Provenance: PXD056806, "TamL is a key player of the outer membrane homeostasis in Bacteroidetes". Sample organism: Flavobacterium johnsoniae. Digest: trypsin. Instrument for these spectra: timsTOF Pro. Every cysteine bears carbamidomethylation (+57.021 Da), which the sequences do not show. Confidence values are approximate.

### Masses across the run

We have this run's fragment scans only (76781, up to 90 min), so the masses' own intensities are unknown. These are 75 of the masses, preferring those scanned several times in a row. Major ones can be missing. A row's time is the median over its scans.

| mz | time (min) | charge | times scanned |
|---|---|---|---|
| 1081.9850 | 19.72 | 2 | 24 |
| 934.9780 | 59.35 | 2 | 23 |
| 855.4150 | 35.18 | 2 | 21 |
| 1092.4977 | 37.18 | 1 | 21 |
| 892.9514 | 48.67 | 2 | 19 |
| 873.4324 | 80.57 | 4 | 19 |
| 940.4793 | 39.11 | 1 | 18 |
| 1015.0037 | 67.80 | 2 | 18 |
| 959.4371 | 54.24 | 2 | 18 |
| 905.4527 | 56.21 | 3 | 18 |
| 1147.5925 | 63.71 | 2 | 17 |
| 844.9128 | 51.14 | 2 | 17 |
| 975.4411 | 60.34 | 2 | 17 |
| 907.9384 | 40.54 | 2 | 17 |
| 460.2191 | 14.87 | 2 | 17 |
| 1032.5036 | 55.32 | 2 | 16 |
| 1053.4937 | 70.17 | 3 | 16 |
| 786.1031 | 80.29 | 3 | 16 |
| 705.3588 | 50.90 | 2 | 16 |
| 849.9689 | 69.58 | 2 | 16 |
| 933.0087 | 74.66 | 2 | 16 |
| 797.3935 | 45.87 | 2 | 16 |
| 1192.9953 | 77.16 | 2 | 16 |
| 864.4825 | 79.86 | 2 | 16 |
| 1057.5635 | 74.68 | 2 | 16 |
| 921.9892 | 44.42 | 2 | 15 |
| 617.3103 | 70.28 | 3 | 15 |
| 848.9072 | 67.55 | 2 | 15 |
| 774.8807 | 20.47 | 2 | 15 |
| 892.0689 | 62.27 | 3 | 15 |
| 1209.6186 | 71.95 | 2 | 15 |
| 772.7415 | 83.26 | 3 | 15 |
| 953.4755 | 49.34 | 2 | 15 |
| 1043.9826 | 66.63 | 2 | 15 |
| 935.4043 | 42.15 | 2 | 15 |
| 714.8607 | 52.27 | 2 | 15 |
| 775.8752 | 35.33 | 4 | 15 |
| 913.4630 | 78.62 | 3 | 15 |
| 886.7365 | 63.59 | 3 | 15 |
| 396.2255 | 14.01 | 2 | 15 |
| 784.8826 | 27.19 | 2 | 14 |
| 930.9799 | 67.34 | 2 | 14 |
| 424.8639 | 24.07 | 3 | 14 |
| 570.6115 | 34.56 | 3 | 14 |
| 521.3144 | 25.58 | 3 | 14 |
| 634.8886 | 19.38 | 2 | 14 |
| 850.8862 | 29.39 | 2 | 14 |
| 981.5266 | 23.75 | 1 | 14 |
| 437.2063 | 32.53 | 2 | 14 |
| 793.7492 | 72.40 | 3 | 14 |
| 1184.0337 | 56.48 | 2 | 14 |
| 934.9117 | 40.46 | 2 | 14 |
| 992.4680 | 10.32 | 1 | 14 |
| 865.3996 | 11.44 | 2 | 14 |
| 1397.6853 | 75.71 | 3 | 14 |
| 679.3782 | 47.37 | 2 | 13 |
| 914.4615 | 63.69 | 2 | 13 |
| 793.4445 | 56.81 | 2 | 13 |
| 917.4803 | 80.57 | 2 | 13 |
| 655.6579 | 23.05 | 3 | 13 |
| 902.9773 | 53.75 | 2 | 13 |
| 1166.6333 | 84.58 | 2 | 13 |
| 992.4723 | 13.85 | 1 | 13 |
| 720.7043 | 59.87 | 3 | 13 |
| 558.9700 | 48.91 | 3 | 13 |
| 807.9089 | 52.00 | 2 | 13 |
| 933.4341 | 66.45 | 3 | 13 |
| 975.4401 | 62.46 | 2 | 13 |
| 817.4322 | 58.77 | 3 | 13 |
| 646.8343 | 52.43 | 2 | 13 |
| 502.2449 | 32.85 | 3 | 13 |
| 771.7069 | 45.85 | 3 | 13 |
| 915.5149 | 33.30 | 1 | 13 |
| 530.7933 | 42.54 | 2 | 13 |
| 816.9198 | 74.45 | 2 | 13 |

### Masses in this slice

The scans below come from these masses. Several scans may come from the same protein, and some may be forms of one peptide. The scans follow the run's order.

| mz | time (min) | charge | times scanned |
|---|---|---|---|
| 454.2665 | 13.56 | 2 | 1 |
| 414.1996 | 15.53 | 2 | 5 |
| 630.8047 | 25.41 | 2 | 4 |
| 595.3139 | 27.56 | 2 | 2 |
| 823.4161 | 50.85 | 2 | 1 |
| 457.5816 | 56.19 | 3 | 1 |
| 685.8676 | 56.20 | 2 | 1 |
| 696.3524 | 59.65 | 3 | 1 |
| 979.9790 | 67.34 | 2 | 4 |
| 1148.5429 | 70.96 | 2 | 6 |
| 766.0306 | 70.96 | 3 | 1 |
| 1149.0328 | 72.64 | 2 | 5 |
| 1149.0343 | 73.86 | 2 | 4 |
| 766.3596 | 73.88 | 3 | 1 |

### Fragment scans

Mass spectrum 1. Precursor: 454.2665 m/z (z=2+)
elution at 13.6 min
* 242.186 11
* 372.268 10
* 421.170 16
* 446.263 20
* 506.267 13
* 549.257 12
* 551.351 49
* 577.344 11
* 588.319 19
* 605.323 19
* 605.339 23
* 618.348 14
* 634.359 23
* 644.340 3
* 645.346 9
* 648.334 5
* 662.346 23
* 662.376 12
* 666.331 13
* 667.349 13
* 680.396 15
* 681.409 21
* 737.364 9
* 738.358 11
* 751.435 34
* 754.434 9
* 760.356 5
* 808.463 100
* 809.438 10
Peak identities:
y7: 808.463
y4: 551.351
y6: 751.435
internal GAEY: 421.170
y5: 680.396
y2-H2O: 242.186
b6: 648.334
Candidates: {"VGAEYKIK": "very high"}

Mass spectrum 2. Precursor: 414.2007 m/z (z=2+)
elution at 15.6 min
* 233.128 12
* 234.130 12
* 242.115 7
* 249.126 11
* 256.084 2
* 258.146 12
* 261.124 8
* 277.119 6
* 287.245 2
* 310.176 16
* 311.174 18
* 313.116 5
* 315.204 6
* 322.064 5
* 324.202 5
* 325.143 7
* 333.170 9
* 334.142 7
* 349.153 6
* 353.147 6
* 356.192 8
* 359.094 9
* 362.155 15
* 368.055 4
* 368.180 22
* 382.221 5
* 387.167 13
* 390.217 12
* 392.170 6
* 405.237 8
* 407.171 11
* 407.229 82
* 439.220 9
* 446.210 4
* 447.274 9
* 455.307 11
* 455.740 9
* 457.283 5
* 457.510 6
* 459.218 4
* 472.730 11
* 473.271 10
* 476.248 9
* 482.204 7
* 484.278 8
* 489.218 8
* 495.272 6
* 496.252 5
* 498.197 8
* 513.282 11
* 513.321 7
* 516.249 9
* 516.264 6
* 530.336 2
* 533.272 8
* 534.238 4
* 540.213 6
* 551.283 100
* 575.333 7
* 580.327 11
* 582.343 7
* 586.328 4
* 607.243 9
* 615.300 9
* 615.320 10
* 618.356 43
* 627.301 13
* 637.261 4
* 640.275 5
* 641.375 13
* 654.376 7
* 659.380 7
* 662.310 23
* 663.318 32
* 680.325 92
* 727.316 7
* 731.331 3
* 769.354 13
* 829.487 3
Peak identities:
y5: 551.283
y6: 680.325
y3: 407.229
y6-H2O: 662.310
y2: 310.176
a2: 249.126
y4-H2O: 476.248
y5-H2O: 533.272
internal GSP: 242.115
b3: 334.142
b2: 277.119
Candidates: {"FEGSPYK": "very high"}

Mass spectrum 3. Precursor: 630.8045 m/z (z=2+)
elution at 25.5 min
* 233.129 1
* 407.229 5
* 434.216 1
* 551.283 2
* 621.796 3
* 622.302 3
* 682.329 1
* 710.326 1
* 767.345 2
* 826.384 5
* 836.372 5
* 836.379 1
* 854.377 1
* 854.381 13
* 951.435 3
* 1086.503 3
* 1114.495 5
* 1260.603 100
Against scan 2, the neutral mass is about 433.21 Da heavier. Recurring here: that scan's y3 and y5. Shifted by that mass: scan 2's b2 to 710.326 (b6 here), b3 to 767.345 (b7 here).
Peak identities:
prec: 1260.603
b8: 854.381
b8-H2O: 836.372
b10: 1114.495
y3: 407.229
a8: 826.384
a10: 1086.503
prec-H2O^2+ isotope: 622.302
prec-H2O^2+: 621.796
b9: 951.435
b7: 767.345
y5: 551.283
b6: 710.326
a6: 682.329
b4: 434.216
Candidates: {"GGYRFEGSPYK": "very high"}

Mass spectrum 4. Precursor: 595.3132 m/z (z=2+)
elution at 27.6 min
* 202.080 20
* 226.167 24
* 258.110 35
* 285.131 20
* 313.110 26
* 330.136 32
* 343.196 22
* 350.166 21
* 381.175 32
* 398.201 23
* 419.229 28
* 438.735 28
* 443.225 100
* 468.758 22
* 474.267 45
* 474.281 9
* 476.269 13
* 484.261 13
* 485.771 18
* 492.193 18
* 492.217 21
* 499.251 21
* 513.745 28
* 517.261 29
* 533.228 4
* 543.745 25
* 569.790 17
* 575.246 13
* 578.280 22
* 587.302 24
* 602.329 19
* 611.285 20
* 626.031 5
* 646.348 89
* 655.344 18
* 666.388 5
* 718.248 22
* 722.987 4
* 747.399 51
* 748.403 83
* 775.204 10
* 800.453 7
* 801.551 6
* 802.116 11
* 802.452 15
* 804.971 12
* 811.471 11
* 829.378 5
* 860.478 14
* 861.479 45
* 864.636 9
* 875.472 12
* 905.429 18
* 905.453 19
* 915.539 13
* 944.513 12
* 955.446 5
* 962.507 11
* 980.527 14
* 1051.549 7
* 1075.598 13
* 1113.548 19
Peak identities:
b4: 443.225
y6: 646.348
y7: 747.399
y4: 474.267
b3: 330.136
b3-NH3: 313.110
internal QLT: 343.196
b2: 202.080
y9-H2O^2+: 485.771
y8: 860.478
Candidates: {"SNQLTTAGELR": "very high"}

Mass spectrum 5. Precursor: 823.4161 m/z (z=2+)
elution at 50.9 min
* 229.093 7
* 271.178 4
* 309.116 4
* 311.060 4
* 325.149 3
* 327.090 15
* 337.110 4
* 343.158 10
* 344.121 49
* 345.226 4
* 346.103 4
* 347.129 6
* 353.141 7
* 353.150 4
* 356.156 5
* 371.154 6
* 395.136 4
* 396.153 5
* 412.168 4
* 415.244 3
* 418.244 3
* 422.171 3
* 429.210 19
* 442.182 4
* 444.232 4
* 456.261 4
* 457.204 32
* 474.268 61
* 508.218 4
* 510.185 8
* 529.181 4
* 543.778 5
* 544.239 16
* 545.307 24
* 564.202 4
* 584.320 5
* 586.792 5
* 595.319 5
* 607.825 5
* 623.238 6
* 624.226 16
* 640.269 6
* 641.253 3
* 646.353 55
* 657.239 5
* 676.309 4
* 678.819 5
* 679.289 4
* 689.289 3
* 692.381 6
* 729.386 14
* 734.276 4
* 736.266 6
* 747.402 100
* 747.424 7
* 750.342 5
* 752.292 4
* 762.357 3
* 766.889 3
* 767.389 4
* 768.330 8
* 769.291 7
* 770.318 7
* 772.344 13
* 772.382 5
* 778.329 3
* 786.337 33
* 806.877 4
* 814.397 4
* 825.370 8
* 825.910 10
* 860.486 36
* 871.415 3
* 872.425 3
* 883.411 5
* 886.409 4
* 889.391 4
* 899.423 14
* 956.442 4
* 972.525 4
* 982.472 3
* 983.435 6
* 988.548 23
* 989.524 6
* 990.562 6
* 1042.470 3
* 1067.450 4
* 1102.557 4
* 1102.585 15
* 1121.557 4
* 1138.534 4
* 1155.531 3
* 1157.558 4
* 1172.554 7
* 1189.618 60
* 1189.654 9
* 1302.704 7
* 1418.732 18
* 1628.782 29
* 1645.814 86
Against scan 4, this peptide measures about 456.21 Da heavier. Shared peaks include scan 4's y4, y6, y7 and y8. Shifted by that mass: scan 4's b3 to 786.337 (b7 here), b4 to 899.423 (b8 here).
Peak identities:
y7: 747.402
prec: 1645.814
y4: 474.268
y11: 1189.618
y6: 646.353
b3: 344.121
y8: 860.486
b7: 786.337
b4: 457.204
y5: 545.307
y9: 988.548
a4: 429.210
b5: 544.239
y10: 1102.585
b3-NH3: 327.090
y7-H2O: 729.386
b8: 899.423
b7-H2O: 768.330
y12: 1302.704
b2: 229.093
b11: 1172.554
b6-H2O: 640.269
b9-NH3: 983.435
y11^2+: 595.319
y2-NH3: 271.178
y4-H2O: 456.261
b6-NH3: 641.253
b11-NH3: 1155.531
Candidates: {"NNDISNQLTTAGELR": "very high"}

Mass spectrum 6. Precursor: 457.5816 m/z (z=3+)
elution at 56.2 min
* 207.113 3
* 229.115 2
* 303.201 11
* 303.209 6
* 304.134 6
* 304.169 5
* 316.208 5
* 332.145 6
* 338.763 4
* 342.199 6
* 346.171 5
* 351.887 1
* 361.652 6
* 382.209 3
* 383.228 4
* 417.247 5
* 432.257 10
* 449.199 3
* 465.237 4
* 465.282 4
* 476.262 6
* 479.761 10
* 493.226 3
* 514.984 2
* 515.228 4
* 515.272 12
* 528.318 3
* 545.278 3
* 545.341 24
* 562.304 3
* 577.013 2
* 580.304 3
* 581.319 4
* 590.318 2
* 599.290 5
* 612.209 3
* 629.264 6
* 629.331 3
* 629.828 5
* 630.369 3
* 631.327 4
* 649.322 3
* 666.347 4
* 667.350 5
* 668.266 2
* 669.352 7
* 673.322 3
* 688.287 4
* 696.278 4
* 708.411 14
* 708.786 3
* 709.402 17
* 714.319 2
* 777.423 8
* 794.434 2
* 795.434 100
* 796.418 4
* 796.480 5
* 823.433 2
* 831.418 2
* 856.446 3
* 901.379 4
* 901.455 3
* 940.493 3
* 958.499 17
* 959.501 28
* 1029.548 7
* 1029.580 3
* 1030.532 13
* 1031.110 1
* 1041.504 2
Peak identities:
y6: 795.434
y4: 545.341
y7: 958.499
y5: 708.411
y8^2+: 515.272
y7^2+: 479.761
y3: 432.257
y6-H2O: 777.423
y8: 1029.548
y2: 303.209
b3: 342.199
y7-H2O: 940.493
y4-NH3: 528.318
internal SYLE: 493.226
y10^2+: 629.331
b2: 229.115
Candidates: {"LDLAYSYLERK": "very high"}

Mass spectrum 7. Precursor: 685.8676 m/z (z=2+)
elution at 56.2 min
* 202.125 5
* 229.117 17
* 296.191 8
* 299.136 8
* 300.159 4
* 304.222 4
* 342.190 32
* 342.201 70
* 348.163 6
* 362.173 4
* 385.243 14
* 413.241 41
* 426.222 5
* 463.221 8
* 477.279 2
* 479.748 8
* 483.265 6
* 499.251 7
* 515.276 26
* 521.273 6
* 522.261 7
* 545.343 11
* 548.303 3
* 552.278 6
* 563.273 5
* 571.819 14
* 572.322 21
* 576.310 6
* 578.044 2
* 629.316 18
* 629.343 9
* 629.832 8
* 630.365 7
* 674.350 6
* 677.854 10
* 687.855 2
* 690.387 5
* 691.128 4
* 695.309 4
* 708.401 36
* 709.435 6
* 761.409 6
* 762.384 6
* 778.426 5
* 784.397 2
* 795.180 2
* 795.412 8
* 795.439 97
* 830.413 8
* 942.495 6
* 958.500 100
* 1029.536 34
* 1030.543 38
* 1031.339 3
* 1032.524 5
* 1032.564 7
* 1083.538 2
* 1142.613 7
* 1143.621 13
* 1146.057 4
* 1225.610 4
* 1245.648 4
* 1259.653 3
Same neutral mass as scan 6, at another charge and at about the same time. Recurring here: scan 6's b3, y4, y5, y6, y7, y8, y8^2+ and y10^2+.
Peak identities:
y7: 958.500
y6: 795.439
b3: 342.201
b4: 413.241
y8 isotope: 1030.543
y5: 708.401
y8: 1029.536
y8^2+: 515.276
y10^2+: 629.316
b2: 229.117
y9^2+: 571.819
a4: 385.243
y4: 545.343
y7^2+: 479.748
internal DLAY: 463.221
y9: 1142.613
b5: 576.310
y5-H2O: 690.387
Candidates: {"LDLAYSYLERK": "very high"}

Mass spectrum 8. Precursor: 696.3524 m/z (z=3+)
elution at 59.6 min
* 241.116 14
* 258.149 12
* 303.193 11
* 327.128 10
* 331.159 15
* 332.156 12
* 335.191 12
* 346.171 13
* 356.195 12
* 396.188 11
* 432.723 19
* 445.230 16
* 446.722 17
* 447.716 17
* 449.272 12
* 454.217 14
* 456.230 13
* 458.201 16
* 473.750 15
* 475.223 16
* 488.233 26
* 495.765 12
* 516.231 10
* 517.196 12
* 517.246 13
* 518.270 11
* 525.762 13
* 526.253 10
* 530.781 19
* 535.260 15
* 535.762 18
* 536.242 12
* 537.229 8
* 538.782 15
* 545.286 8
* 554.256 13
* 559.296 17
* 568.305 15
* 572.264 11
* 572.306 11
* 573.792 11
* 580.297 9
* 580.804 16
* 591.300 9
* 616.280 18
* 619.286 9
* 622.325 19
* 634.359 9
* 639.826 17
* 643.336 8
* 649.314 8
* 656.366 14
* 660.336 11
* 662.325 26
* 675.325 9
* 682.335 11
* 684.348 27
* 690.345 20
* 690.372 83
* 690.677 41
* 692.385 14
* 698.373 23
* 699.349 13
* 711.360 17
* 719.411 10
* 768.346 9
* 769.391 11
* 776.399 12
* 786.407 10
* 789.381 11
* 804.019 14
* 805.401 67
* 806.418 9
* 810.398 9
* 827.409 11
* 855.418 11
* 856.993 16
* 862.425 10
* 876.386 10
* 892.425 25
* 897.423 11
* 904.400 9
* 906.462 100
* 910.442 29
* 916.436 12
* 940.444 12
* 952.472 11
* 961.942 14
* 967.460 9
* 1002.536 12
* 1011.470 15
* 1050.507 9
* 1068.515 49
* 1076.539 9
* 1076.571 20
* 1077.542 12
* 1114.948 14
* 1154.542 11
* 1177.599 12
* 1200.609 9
Peak identities:
y9: 906.462
y7: 690.372
y8: 805.401
b10: 1068.515
prec-NH3^3+: 690.677
b8: 910.442
b6: 662.325
b8-H2O: 892.425
prec-H2O^3+: 690.345
y11: 1076.571
b8-H2O^2+: 446.722
y13^2+: 639.826
y12-NH3^2+: 580.804
b9: 1011.470
y11^2+: 538.782
b10-H2O^2+: 525.762
b13^2+: 699.349
internal GANI: 356.195
y12: 1177.599
y3: 335.191
b7-H2O^2+: 396.188
b10-NH3^2+: 526.253
b10-H2O: 1050.507
y12-H2O^2+: 580.297
b11^2+: 591.300
y16-H2O^2+: 806.418
y5-NH3: 545.286
Candidates: {"KSNQGFFTTGLTDGANITSK": "high"}

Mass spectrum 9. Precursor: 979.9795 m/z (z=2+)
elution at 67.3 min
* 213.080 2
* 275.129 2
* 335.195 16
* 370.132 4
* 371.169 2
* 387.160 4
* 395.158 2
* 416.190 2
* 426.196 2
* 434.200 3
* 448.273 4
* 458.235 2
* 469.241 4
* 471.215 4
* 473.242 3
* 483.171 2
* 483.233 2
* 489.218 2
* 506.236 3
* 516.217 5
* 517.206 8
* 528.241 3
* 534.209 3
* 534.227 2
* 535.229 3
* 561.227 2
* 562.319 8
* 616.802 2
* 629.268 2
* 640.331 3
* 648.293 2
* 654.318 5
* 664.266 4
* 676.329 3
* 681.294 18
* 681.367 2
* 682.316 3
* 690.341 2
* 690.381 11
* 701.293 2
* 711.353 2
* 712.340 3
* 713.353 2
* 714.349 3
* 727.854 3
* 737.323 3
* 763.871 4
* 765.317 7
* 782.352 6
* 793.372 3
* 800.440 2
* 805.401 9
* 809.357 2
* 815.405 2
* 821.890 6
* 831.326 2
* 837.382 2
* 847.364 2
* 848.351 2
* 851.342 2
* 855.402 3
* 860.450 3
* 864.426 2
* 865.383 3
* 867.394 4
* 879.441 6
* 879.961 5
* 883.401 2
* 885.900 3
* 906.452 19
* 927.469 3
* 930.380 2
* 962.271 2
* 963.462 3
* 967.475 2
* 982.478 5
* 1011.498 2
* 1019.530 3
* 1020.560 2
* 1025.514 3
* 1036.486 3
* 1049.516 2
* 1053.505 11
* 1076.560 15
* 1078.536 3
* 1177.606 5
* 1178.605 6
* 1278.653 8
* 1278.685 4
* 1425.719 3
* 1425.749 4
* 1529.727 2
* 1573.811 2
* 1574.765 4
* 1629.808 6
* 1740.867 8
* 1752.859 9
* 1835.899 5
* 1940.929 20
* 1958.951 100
Relative to scan 8, this peptide measures about 128.09 Da lighter. Recurring here: that scan's y3, y7, y8, y9, y11 and y12. Shifted by that mass: scan 8's b6 to 534.227 (b5 here), b8 to 782.352 (b7 here).
Peak identities:
prec: 1958.951
y9: 906.452
b6: 681.294
y3: 335.195
y11: 1076.560
b10: 1053.505
y7: 690.381
y8: 805.401
y13: 1278.653
b5-NH3: 517.206
y17-NH3: 1740.867
y5: 562.319
b7-NH3: 765.317
y12 isotope: 1178.605
y17^2+: 879.441
b7: 782.352
y16: 1629.808
y12: 1177.606
b5-H2O: 516.217
b4-NH3: 370.132
b6-NH3: 664.266
y4: 448.273
b4: 387.160
y18-H2O^2+: 927.469
a5: 506.236
b10-NH3: 1036.486
a8: 855.402
b8-H2O: 865.383
y14: 1425.719
y10: 1019.530
y14^2+: 713.353
b8: 883.401
y16^2+: 815.405
b5: 534.227
Candidates: {"SNQGFFTTGLTDGANITSK": "very high"}

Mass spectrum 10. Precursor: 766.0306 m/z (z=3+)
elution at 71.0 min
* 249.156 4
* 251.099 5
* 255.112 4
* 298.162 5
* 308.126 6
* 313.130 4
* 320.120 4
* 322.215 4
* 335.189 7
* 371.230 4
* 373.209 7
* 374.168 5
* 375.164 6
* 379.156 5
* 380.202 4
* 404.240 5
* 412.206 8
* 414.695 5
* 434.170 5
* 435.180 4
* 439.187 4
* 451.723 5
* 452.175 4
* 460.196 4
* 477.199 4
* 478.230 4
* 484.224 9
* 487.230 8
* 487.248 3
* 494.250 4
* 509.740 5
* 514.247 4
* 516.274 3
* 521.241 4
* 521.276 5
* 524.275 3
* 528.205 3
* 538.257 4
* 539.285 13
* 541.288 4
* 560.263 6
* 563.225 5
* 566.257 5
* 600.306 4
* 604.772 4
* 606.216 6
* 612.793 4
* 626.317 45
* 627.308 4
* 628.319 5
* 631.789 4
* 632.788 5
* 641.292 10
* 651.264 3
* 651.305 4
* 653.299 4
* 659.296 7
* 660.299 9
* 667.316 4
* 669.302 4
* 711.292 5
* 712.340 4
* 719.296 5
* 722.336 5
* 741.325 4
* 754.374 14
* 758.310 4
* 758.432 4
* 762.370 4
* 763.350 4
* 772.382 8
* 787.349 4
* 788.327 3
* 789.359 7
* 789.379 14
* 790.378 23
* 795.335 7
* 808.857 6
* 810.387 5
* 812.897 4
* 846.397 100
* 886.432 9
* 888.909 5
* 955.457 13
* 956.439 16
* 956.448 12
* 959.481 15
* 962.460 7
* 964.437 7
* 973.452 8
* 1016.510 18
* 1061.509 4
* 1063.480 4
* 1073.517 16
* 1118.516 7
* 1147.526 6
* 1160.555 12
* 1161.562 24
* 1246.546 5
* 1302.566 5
Peak identities:
y8: 846.397
y6: 626.317
y10: 1016.510
y11: 1073.517
b10-NH3: 956.439
y9: 959.481
y7: 789.379
b8-H2O: 754.374
b10-H2O: 955.457
y5: 539.285
y12: 1160.555
b7-H2O: 641.292
b9: 886.432
b10: 973.452
b8: 772.382
internal GTTI: 373.209
b7: 659.296
b11-H2O: 1118.516
y3: 335.189
internal YSG: 308.126
y16-H2O^2+: 810.387
y5-H2O: 521.276
b4: 374.168
y8-H2O^2+: 414.695
y13-H2O^2+: 653.299
internal NSYS: 452.175
internal LNSY: 478.230
b3-H2O: 255.112
b5: 487.248
Candidates: {"NGTTIGDLNSYSGGLGYSFGSTK": "very high"}

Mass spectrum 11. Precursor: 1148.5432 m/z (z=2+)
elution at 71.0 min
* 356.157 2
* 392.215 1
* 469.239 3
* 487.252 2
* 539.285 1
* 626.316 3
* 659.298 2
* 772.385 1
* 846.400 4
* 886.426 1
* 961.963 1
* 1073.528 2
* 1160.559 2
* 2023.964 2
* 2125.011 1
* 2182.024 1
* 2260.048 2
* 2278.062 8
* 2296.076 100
Same neutral mass as scan 10, at another charge and at about the same time. Shared peaks include that scan's b7, b8, b9, y5, y6, y8, y11 and y12.
Peak identities:
prec: 2296.076
y8: 846.400
y6: 626.316
b5-H2O: 469.239
y12: 1160.559
b4-H2O: 356.157
y20: 2023.964
b7: 659.298
b5: 487.252
y11: 1073.528
y4: 392.215
b8: 772.385
y19^2+: 961.963
b9: 886.426
y5: 539.285
y22: 2182.024
y21: 2125.011
Candidates: {"NGTTIGDLNSYSGGLGYSFGSTK": "very high"}

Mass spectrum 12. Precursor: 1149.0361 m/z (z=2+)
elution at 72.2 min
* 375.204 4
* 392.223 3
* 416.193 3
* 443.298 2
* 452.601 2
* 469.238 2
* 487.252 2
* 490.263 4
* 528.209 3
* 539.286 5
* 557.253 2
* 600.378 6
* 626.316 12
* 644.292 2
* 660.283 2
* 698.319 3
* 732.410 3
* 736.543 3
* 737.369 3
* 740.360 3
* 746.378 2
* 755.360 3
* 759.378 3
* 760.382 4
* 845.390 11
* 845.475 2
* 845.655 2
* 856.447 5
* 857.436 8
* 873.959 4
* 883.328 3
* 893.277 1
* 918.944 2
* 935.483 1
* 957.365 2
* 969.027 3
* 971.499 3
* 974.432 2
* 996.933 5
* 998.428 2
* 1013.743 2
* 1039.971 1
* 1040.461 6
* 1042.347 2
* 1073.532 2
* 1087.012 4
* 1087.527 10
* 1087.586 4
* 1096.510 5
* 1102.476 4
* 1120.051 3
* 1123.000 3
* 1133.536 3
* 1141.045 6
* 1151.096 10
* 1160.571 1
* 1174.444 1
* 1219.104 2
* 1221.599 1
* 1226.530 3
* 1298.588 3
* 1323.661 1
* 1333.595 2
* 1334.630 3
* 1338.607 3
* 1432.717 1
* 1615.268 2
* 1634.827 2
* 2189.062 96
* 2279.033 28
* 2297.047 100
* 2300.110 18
Peak identities:
y6: 626.316
y5: 539.286
y4: 392.223
b8-NH3: 755.360
b14: 1338.607
b5-H2O: 469.238
b5: 487.252
y11: 1073.532
b10: 974.432
y12: 1160.571
Candidates: {"NGTTIGDLN[Deamidated]SYSGGLGYSFGSTK": "low", "N[Deamidated]GTTIGDLNSYSGGLGYSFGSTK": "very low"}

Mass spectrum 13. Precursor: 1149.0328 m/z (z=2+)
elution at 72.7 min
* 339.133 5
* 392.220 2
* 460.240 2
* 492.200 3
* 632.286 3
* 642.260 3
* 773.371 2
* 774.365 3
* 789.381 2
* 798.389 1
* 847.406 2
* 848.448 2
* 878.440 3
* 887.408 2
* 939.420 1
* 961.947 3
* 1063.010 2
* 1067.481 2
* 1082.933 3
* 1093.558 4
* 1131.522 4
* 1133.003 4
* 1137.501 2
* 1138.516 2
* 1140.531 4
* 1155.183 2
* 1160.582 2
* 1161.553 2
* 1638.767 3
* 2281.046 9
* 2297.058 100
Against scan 11, the neutral mass is about 0.98 Da heavier. Shared peaks include scan 11's y4 and y19^2+. Shifted by that mass: scan 11's b8 to 773.371, b9 to 887.408.
Peak identities:
prec: 2297.058
prec-NH3^2+: 1140.531
y19^2+: 961.947
b8: 773.371
b9: 887.408
y7: 789.381
y21^2+: 1063.010
y4: 392.220
b11: 1137.501
Candidates: {"N[Deamidated]GTTIGDLNSYSGGLGYSFGSTK": "high"}

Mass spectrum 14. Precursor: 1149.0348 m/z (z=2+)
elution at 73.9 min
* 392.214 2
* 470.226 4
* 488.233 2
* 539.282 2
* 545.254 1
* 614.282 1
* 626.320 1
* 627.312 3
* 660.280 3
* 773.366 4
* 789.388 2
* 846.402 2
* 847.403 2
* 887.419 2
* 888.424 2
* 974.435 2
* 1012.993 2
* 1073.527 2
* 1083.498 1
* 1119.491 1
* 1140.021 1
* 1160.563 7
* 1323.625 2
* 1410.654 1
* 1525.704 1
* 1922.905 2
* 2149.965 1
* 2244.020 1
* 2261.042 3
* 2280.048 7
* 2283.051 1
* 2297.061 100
Same precursor as scan 13. Shared peaks include scan 13's b8, b9, y4 and y7.
Peak identities:
prec: 2297.061
y12: 1160.563
b5-H2O: 470.226
b8: 773.366
b7: 660.280
b10: 974.435
y11: 1073.527
y13: 1323.625
b5: 488.233
y19: 1922.905
y5: 539.282
y7: 789.388
b9: 887.419
y4: 392.214
y8: 846.402
y6: 626.320
b6: 545.254
y14: 1410.654
prec-H2O^2+: 1140.021
b11-H2O: 1119.491
Candidates: {"N[Deamidated]GTTIGDLNSYSGGLGYSFGSTK": "high"}

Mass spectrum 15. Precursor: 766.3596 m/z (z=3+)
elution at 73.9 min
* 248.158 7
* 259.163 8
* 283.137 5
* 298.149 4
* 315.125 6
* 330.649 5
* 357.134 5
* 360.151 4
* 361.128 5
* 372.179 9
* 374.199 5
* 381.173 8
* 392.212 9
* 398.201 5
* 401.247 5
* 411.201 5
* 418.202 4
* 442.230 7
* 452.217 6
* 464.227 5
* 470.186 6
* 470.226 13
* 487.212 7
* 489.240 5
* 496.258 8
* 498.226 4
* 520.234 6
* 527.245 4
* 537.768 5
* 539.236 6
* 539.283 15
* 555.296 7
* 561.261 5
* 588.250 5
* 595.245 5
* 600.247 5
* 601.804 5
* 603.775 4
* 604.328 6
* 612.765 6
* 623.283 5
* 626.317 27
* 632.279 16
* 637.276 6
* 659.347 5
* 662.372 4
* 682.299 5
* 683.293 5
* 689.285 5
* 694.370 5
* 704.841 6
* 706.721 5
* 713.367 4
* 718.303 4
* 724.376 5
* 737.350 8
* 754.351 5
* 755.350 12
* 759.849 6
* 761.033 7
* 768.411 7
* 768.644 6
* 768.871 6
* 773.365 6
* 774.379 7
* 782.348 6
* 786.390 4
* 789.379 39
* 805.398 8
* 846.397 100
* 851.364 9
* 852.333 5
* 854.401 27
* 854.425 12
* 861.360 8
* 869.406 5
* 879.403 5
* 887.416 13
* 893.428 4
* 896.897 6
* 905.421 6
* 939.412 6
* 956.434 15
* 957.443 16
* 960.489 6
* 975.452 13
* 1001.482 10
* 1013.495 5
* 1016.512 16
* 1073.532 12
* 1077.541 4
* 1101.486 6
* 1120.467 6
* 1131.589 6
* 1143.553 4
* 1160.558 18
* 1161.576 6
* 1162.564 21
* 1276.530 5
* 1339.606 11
The same neutral mass as scan 14, in a different charge state and at about the same time. Recurring here: that scan's b9, y4, y5, y6, y7, y8, y11 and y12.
Peak identities:
y8: 846.397
y7: 789.379
y6: 626.317
y12: 1160.558
b10-H2O isotope: 957.443
y10: 1016.512
y5: 539.283
b10-H2O: 956.434
b5-H2O: 470.226
b9: 887.416
b8-H2O: 755.350
y11: 1073.532
y4: 392.212
y2: 248.158
y18^2+: 905.421
b11-NH3: 1120.467
b8: 773.365
y18-NH3^2+: 896.897
y4-H2O: 374.199
b4-H2O: 357.134
b9-H2O: 869.406
y15-NH3^2+: 754.351
b6-H2O: 527.245
y12-NH3: 1143.553
Candidates: {"N[Deamidated]GTTIGDLNSYSGGLGYSFGSTK": "very high"}

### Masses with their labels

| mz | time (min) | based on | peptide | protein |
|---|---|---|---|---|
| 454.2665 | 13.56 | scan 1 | VGAEYKIK | Membrane protein involved in aromatic hydrocarbon degradation (A5FA29) |
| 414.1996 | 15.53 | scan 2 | FEGSPYK | Membrane protein involved in aromatic hydrocarbon degradation (A5FA29) |
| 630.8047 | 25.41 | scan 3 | GGYRFEGSPYK | Membrane protein involved in aromatic hydrocarbon degradation (A5FA29) |
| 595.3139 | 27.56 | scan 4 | SNQLTTAGELR | Membrane protein involved in aromatic hydrocarbon degradation (A5FA29) |
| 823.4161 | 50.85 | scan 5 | NNDISNQLTTAGELR | Membrane protein involved in aromatic hydrocarbon degradation (A5FA29) |
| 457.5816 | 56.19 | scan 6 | LDLAYSYLERK | Membrane protein involved in aromatic hydrocarbon degradation (A5FA29) |
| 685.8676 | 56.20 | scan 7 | LDLAYSYLERK | Membrane protein involved in aromatic hydrocarbon degradation (A5FA29) |
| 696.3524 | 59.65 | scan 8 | KSNQGFFTTGLTDGANITSK | Membrane protein involved in aromatic hydrocarbon degradation (A5FA29) |
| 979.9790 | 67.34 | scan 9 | SNQGFFTTGLTDGANITSK | Membrane protein involved in aromatic hydrocarbon degradation (A5FA29) |
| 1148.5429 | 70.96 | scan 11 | NGTTIGDLNSYSGGLGYSFGSTK | Membrane protein involved in aromatic hydrocarbon degradation (A5FA29) |
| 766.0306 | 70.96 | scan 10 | NGTTIGDLNSYSGGLGYSFGSTK | Membrane protein involved in aromatic hydrocarbon degradation (A5FA29) |
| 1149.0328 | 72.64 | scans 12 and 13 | N[Deamidated]GTTIGDLNSYSGGLGYSFGSTK | Membrane protein involved in aromatic hydrocarbon degradation (A5FA29) |
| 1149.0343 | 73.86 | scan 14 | N[Deamidated]GTTIGDLNSYSGGLGYSFGSTK | Membrane protein involved in aromatic hydrocarbon degradation (A5FA29) |
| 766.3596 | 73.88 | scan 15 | N[Deamidated]GTTIGDLNSYSGGLGYSFGSTK | Membrane protein involved in aromatic hydrocarbon degradation (A5FA29) |

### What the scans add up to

- Scans 1, 2, 3, 4, 5, 6, 7, 8, 9, 10, 11, 13, 14 and 15: 9 peptides of Membrane protein involved in aromatic hydrocarbon degradation (Fjoh_4941, A5FA29). These scans cover residues 398-420 and 426-489 of its 501 residues. Scan 12 may belong here too.